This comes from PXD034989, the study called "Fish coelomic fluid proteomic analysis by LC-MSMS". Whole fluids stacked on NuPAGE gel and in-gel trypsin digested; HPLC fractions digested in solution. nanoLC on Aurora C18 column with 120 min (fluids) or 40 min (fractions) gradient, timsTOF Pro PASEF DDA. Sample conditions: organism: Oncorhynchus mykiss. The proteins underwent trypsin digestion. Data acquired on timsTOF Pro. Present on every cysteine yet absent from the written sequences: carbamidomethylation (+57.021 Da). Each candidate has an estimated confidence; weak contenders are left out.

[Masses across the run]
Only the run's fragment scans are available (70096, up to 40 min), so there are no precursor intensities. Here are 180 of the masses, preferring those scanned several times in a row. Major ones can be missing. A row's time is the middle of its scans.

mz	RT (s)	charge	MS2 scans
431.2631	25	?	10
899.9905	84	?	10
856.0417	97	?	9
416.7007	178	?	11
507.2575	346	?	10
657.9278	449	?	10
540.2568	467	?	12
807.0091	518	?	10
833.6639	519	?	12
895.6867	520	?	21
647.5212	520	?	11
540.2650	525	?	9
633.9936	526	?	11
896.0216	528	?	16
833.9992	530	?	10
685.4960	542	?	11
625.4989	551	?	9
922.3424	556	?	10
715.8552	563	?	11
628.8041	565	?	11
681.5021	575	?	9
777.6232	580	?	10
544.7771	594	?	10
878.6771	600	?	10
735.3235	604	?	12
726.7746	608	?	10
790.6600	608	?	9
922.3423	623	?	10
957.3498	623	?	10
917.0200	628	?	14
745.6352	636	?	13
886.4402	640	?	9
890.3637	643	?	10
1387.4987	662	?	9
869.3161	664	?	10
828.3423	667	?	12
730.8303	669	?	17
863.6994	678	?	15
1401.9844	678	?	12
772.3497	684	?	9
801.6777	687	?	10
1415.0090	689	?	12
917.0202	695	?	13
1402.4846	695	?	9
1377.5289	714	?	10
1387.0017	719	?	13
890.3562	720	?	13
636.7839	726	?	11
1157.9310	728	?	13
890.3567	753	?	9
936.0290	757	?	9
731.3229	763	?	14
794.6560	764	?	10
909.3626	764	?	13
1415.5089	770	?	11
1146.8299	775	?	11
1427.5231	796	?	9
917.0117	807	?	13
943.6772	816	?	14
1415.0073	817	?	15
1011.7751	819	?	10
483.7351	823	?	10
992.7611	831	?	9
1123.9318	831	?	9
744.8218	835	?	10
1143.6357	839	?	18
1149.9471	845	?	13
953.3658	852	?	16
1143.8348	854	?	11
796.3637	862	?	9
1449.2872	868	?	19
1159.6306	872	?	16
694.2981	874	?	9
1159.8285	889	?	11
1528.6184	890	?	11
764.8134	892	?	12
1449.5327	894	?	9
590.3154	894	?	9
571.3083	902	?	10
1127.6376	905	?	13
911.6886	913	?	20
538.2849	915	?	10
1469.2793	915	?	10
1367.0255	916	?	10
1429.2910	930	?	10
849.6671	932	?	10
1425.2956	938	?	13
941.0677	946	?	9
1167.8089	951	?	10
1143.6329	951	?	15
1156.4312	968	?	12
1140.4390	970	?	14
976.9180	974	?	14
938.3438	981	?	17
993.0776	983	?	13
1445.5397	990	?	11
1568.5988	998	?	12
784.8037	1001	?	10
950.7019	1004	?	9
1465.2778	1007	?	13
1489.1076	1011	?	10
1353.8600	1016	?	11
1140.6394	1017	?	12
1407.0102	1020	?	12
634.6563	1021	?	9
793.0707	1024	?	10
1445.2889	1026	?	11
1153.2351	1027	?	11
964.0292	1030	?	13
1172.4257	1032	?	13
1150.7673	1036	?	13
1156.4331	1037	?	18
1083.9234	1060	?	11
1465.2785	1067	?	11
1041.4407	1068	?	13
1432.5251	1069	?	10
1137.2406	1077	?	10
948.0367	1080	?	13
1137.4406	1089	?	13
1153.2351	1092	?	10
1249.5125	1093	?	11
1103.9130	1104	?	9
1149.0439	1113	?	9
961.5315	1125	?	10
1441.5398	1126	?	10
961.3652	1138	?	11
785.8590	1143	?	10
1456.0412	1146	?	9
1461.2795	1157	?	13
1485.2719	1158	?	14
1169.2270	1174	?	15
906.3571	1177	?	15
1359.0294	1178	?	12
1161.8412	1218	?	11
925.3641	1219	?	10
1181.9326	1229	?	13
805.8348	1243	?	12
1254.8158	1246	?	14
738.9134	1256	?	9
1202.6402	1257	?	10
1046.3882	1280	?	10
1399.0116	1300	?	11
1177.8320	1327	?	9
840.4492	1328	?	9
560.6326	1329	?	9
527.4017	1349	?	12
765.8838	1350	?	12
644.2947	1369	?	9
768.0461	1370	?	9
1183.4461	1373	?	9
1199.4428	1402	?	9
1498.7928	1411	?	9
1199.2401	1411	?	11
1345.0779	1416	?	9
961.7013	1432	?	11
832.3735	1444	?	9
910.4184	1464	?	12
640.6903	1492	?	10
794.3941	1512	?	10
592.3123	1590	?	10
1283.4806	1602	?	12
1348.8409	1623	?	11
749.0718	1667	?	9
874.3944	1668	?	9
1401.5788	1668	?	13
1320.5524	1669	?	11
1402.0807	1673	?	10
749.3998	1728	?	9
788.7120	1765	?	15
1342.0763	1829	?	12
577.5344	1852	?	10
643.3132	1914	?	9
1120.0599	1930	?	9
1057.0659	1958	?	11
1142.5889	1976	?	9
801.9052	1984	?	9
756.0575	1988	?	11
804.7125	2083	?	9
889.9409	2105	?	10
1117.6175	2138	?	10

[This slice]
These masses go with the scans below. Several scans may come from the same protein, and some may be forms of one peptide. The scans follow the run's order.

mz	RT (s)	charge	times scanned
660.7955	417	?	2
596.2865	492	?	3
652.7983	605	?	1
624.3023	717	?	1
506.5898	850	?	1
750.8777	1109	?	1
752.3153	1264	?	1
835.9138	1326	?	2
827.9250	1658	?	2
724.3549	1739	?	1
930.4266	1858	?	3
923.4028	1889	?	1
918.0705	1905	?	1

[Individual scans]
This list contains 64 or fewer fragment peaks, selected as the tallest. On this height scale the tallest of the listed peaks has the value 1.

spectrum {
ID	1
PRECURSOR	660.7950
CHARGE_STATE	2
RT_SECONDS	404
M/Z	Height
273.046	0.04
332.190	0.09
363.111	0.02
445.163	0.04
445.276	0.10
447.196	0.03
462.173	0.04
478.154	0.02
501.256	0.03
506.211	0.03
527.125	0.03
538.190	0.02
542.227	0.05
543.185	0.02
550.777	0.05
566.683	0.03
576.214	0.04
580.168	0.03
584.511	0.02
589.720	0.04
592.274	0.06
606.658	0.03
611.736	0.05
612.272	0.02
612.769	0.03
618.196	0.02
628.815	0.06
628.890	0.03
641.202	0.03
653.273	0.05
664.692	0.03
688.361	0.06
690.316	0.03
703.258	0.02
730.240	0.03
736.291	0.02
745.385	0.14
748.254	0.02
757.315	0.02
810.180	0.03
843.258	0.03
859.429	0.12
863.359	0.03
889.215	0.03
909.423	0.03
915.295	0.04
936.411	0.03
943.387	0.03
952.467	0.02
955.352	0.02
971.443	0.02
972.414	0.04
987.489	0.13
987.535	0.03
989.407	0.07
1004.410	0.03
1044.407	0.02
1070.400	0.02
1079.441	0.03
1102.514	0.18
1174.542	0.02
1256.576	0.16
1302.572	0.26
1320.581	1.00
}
Best candidate: M[Oxidation]ADQNGDQIANK
Confidence in the match: confident
Not ruled out: none
Protein: Calumenin a (LOC110490194, A0A8K9WRK0, Oncorhynchus mykiss)
Ion assignments: 332.190 y3, 445.276 y4, 462.173 b4, 576.214 b5, 688.361 y6, 730.240 b7-H2O, 745.385 y7, 748.254 b7, 859.429 y8, 987.489 y9, 989.407 b9, 1102.514 y10, 1320.581 precursor

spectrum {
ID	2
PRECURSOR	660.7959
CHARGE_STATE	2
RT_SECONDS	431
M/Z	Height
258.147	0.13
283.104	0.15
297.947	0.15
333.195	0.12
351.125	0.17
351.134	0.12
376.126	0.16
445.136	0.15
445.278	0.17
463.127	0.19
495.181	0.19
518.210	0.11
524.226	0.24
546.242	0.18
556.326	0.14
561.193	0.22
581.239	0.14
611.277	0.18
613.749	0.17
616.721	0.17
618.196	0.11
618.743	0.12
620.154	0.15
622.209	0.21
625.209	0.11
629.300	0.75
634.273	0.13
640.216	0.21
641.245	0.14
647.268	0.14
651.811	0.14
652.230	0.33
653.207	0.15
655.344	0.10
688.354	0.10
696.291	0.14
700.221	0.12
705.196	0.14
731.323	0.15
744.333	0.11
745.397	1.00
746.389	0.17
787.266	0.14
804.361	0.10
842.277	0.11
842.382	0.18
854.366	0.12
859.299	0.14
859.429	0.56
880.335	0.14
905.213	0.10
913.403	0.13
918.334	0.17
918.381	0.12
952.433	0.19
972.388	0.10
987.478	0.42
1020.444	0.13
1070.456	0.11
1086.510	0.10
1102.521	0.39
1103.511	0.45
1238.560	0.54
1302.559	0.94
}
The same precursor as scan 1 and at about the same time. Recurring here: scan 1's y4, y6, y7, y8, y9 and y10.
Best candidate: M[Oxidation]ADQNGDQIANK
Confidence in the match: confident
Not ruled out: none
Protein: Calumenin a (LOC110490194, A0A8K9WRK0, Oncorhynchus mykiss)
Ion assignments: 445.136 b4-NH3, 445.278 y4, 688.354 y6, 745.397 y7, 859.299 b8-NH3, 859.429 y8, 972.388 b9-NH3, 987.478 y9, 1102.521 y10

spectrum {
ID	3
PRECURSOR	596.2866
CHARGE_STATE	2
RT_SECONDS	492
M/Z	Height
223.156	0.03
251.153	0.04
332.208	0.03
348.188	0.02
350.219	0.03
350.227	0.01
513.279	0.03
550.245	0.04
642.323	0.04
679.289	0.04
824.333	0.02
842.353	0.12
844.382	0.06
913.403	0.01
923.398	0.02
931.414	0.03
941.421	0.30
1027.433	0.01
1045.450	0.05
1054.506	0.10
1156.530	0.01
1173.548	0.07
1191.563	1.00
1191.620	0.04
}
Best candidate: HLVYESDSNK
Confidence in the match: confident
Not ruled out: none
Protein: Calumenin a (LOC110490194, A0A8K9WRK0, Oncorhynchus mykiss)
Ion assignments: 223.156 a2, 251.153 b2, 332.208 b3-H2O, 348.188 y3, 350.219 b3, 513.279 b4, 550.245 y5, 642.323 b5, 679.289 y6, 842.353 y7, 844.382 b7, 913.403 b8-H2O, 931.414 b8, 941.421 y8, 1045.450 b9, 1054.506 y9, 1191.563 precursor

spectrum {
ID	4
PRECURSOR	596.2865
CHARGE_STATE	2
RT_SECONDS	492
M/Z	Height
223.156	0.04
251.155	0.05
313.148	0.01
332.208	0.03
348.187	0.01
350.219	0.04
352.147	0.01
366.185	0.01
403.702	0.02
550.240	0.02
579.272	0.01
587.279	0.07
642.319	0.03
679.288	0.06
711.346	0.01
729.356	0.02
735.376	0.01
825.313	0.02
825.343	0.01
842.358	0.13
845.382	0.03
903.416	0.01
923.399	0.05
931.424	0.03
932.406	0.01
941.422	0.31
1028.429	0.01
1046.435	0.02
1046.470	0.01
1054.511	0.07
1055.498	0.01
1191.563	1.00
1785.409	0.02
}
The same precursor as scan 3 and at about the same time. Shared peaks include scan 3's b5, b8, y3, y5, y6, y7, y8 and y9.
Best candidate: HLVYESDSNK
Confidence in the match: confident
Not ruled out: none
Protein: Calumenin a (LOC110490194, A0A8K9WRK0, Oncorhynchus mykiss)
Ion assignments: 223.156 a2, 251.155 b2, 332.208 b3-H2O, 348.187 y3, 350.219 b3, 550.240 y5, 587.279 precursor-H2O(2+), 642.319 b5, 679.288 y6, 711.346 b6-H2O, 729.356 b6, 825.313 y7-NH3, 842.358 y7, 903.416 a8, 923.399 y8-H2O, 931.424 b8, 941.422 y8, 1028.429 b9-NH3, 1054.511 y9, 1191.563 precursor

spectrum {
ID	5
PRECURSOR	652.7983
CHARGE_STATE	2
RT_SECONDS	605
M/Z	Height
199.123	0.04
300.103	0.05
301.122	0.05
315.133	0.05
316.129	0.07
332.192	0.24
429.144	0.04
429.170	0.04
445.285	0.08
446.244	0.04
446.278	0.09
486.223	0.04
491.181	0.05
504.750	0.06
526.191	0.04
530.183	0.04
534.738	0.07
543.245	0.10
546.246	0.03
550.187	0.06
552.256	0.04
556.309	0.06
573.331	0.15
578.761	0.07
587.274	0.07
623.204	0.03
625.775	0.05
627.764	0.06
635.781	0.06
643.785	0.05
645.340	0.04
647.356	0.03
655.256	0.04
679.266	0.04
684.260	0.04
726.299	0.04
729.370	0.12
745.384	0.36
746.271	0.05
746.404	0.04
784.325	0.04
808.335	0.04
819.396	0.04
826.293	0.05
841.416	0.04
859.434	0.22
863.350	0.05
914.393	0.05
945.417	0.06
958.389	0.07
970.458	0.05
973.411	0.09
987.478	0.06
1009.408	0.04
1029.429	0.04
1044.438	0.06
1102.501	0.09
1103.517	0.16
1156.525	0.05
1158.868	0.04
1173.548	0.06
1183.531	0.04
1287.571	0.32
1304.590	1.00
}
Relative to scan 1, this peptide measures about 15.99 Da lighter. Shared peaks include that scan's y3, y4, y7, y8, y9 and y10. Moved by the same mass: that scan's b9 to 973.411.
Best candidate: MADQNGDQIANK
Confidence in the match: confident
Not ruled out: none
Protein: Calumenin a (LOC110490194, A0A8K9WRK0, Oncorhynchus mykiss)
Ion assignments: 300.103 b3-H2O, 332.192 y3, 429.144 b4-NH3, 429.170 internal ADQN, 445.285 y4, 543.245 y10-NH3(2+), 556.309 y5-NH3, 573.331 y5, 578.761 y11-NH3(2+), 587.274 y11(2+), 643.785 precursor-H2O(2+), 745.384 y7, 841.416 y8-H2O, 859.434 y8, 970.458 y9-NH3, 973.411 b9, 987.478 y9, 1044.438 b10, 1102.501 y10, 1156.525 y11-NH3, 1173.548 y11, 1304.590 precursor

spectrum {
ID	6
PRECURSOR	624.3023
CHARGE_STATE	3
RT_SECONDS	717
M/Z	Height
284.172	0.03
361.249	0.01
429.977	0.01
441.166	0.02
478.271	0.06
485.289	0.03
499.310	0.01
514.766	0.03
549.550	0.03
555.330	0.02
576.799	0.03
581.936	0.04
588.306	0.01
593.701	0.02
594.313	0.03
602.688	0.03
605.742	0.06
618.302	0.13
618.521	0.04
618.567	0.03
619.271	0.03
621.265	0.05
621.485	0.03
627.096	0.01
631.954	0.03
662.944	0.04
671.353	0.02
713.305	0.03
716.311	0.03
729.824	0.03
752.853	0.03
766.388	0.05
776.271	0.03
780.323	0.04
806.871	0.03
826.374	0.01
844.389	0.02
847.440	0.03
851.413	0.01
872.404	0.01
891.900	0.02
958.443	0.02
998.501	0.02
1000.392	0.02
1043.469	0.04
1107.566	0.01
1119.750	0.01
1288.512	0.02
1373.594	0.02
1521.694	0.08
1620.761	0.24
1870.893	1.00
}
Best candidate: HLVYESDNDKDGHLTK
Confidence in the match: probable
Not ruled out: none
Protein: a variant or close relative of Calumenin a (LOC110490194, A0A8K9WRK0, Oncorhynchus mykiss)
Ion assignments: 361.249 y3, 555.330 y5, 618.302 precursor-H2O(3+), 826.374 b7-H2O, 844.389 b7, 958.443 b8, 1373.594 b12, 1521.694 y13, 1620.761 y14

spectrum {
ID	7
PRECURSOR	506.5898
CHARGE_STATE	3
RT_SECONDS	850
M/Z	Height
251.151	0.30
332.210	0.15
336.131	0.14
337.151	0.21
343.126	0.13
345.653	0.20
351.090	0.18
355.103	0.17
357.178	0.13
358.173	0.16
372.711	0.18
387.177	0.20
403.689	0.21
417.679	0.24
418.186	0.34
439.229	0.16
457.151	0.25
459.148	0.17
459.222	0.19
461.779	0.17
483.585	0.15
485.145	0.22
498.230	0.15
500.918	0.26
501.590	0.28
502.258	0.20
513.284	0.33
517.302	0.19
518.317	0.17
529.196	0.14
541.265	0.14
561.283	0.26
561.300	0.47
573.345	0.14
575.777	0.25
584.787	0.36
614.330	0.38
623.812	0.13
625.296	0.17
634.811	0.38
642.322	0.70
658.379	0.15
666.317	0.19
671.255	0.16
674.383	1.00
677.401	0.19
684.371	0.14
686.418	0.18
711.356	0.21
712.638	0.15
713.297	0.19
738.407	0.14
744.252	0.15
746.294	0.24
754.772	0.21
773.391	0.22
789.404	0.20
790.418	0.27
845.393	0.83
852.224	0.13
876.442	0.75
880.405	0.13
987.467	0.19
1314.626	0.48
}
Best candidate: HLVYESDLNKDGK
Confidence in the match: confident
Not ruled out: none
Protein: a variant or close relative of Calumenin a (LOC110490194, A0A8K9WRK0, Oncorhynchus mykiss)
Ion assignments: 251.151 b2, 332.210 b3-H2O, 358.173 internal NKD, 500.918 precursor-NH3(3+), 513.284 b4, 561.300 y5, 575.777 y10-H2O(2+), 584.787 y10(2+), 614.330 a5, 625.296 y11-H2O(2+), 642.322 b5, 674.383 y6, 711.356 b6-H2O, 789.404 y7, 876.442 y8, 987.467 y9-H2O, 1314.626 b11

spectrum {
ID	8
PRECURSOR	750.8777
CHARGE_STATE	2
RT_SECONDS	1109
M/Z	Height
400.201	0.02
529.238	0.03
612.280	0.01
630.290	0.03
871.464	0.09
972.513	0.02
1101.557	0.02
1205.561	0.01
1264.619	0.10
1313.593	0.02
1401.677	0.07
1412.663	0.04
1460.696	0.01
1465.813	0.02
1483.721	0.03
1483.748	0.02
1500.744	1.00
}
Best candidate: VHYETPALSAEQR
Confidence in the match: probable
Not ruled out: none
Protein: Thymidine phosphorylase (LOC118938844, A0A8K9UDD2, Oncorhynchus mykiss)
Ion assignments: 400.201 b3, 529.238 b4, 612.280 b5-H2O, 630.290 b5, 871.464 y8, 972.513 y9, 1101.557 y10, 1264.619 y11, 1401.677 y12, 1500.744 precursor

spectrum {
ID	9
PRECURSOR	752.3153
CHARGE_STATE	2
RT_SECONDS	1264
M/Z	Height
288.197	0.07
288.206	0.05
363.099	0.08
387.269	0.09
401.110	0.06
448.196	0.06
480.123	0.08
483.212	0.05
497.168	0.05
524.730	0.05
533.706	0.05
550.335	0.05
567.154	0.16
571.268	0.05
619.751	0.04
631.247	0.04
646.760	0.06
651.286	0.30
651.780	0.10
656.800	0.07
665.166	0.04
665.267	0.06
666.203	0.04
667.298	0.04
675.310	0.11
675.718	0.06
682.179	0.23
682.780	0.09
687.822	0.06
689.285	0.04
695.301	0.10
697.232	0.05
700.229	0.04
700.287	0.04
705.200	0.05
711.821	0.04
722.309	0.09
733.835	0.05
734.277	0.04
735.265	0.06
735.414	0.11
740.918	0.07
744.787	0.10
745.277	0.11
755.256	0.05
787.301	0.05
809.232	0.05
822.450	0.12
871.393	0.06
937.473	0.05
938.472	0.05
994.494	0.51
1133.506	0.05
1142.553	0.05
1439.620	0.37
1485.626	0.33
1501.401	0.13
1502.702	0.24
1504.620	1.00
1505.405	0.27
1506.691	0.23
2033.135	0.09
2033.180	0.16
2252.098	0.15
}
Best candidate: DSCM[Oxidation]GDSGGAYVLR
Confidence in the match: confident
Not ruled out: none
Protein: complement subcomponent C1r (LOC110503568, A0A8C7S8M2, Oncorhynchus mykiss)
Ion assignments: 288.206 y2, 363.099 b3, 387.269 y3, 480.123 internal CM[Oxidation]GD, 550.335 y4, 567.154 b5, 571.268 y11(2+), 651.286 y12(2+), 682.179 b6, 735.414 y7, 822.450 y8, 937.473 y9, 994.494 y10

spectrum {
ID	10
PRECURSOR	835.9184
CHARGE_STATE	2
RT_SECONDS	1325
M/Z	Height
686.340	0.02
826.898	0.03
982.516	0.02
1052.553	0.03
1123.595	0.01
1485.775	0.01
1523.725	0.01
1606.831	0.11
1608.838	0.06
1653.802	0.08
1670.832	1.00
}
Best candidate: WIM[Oxidation]TAAHNLVQQDK
Confidence in the match: possible
Not ruled out: none
Protein: complement subcomponent C1r (LOC110503568, A0A8C7S8M2, Oncorhynchus mykiss), if the peptide is right
Ion assignments: 686.340 y12(2+), 826.898 precursor-H2O(2+), 1052.553 y9, 1123.595 y10, 1670.832 precursor

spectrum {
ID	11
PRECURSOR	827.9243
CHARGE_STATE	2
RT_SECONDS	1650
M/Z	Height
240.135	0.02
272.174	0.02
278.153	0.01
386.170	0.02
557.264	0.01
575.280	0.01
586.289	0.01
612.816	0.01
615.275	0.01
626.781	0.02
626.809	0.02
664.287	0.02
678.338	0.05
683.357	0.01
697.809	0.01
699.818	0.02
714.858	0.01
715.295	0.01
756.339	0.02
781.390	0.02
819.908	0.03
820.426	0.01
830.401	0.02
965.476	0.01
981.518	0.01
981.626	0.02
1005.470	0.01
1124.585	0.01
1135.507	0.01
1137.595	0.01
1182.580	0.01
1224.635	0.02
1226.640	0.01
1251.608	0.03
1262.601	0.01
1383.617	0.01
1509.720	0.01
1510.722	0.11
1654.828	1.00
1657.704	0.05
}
Best candidate: WIMTAAHNLVQQDK
Confidence in the match: probable
Not ruled out: none
Protein: complement subcomponent C1r (LOC110503568, A0A8C7S8M2, Oncorhynchus mykiss)
Ion assignments: 272.174 a2, 612.816 y11(2+), 678.338 y12(2+), 981.518 y8, 1137.595 b10, 1224.635 y11

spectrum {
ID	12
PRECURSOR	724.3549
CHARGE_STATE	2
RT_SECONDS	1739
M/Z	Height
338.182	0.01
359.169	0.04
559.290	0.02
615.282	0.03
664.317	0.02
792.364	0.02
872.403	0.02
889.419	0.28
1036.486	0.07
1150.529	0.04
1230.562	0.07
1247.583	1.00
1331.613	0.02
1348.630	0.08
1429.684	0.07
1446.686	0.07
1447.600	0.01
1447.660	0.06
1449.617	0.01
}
Best candidate: VTPNFPQYYYR
Confidence in the match: confident
Not ruled out: none
Protein: complement subcomponent C1r (LOC110503568, A0A8C7S8M2, Oncorhynchus mykiss)
Ion assignments: 338.182 y2, 359.169 internal PNF, 559.290 b5, 792.364 y5, 889.419 y6, 1036.486 y7, 1150.529 y8, 1230.562 y9-NH3, 1247.583 y9, 1331.613 y10-NH3, 1348.630 y10

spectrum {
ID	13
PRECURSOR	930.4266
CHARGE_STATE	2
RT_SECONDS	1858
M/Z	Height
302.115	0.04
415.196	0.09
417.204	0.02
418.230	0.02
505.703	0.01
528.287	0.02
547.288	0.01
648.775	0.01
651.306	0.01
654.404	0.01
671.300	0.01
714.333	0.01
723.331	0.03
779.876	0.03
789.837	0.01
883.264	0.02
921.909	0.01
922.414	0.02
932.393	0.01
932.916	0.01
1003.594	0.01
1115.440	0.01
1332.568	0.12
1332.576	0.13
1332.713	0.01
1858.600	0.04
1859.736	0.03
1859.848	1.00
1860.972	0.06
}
Best candidate: DWILPSDYDHAEAEAK
Confidence in the match: probable
Not ruled out: none
Protein: Calumenin a (LOC110490194, A0A8K9WRK0, Oncorhynchus mykiss) (or a close relative)
Ion assignments: 302.115 b2, 415.196 b3, 418.230 y4, 528.287 b4, 714.333 y13-H2O(2+), 723.331 y13(2+), 779.876 y14(2+), 921.909 precursor-NH3(2+), 922.414 precursor-NH3(2+) isotope, 1332.568 y12, 1859.848 precursor

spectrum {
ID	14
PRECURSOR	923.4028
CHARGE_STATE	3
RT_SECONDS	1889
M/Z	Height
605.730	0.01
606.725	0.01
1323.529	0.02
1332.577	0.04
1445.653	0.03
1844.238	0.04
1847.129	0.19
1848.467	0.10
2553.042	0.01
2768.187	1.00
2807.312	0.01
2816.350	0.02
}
Best candidate: M[Oxidation]DREETMDWILPSDYDHAEAEAK
Confidence in the match: unlikely
Not ruled out: MDREETM[Oxidation]DWILPSDYDHAEAEAK (unlikely)
The peaks do not settle the modification site.
Protein: Calumenin a (LOC110490194, A0A8K9WRK0, Oncorhynchus mykiss), if the peptide is right
Ion assignments, taking the likeliest candidate: 605.730 b9(2+), 1323.529 b10, 1332.577 y12, 1445.653 y13, 2768.187 precursor

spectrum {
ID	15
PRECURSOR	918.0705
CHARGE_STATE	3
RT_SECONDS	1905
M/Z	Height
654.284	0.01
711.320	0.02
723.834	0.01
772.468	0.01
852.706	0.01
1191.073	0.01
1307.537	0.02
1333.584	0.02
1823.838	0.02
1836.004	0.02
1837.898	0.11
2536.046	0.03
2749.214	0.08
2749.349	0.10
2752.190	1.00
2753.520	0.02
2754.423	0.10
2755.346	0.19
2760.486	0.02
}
Best candidate: MDREETMDWILPSDYDHAEAEAK
Confidence in the match: possible
Not ruled out: none
Protein: Calumenin a (LOC110490194, A0A8K9WRK0, Oncorhynchus mykiss), if the peptide is right
Ion assignments: 654.284 b10(2+), 1307.537 b10, 2752.190 precursor

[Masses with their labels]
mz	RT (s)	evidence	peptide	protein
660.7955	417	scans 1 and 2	M[Oxidation]ADQNGDQIANK	Calumenin a (A0A8K9WRK0)
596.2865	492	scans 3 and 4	HLVYESDSNK	Calumenin a (A0A8K9WRK0)
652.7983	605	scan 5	MADQNGDQIANK	Calumenin a (A0A8K9WRK0)
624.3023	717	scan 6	HLVYESDNDKDGHLTK	a variant or close relative of Calumenin a (A0A8K9WRK0)
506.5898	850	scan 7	HLVYESDLNKDGK	a variant or close relative of Calumenin a (A0A8K9WRK0)
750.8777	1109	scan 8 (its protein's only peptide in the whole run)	VHYETPALSAEQR	Thymidine phosphorylase (A0A8K9UDD2) (rests on one peptide)
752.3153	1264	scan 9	DSCM[Oxidation]GDSGGAYVLR	complement subcomponent C1r (A0A8C7S8M2)
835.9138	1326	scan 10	WIM[Oxidation]TAAHNLVQQDK (uncertain)	complement subcomponent C1r (A0A8C7S8M2), if the peptide is right
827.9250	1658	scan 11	WIMTAAHNLVQQDK	complement subcomponent C1r (A0A8C7S8M2)
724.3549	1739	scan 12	VTPNFPQYYYR	complement subcomponent C1r (A0A8C7S8M2)
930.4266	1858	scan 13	DWILPSDYDHAEAEAK	Calumenin a (A0A8K9WRK0) (or a close relative)
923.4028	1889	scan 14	M[Oxidation]DREETMDWILPSDYDHAEAEAK (only a guess)	Calumenin a (A0A8K9WRK0), if the peptide is right
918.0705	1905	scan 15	MDREETMDWILPSDYDHAEAEAK (uncertain)	Calumenin a (A0A8K9WRK0), if the peptide is right

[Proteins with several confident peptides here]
- Scans 1, 2, 3, 4, 5, 6, 7 and 13: 5 peptides of Calumenin a (LOC110490194, A0A8K9WRK0, Oncorhynchus mykiss) or of its close relatives. Scans 14 and 15 may belong here too.
- Scans 9, 11 and 12: 3 peptides of complement subcomponent C1r (LOC110503568, A0A8C7S8M2, Oncorhynchus mykiss). These scans cover residues 321-331, 490-503 and 648-661 of its 707 residues. Scan 10 may belong here too.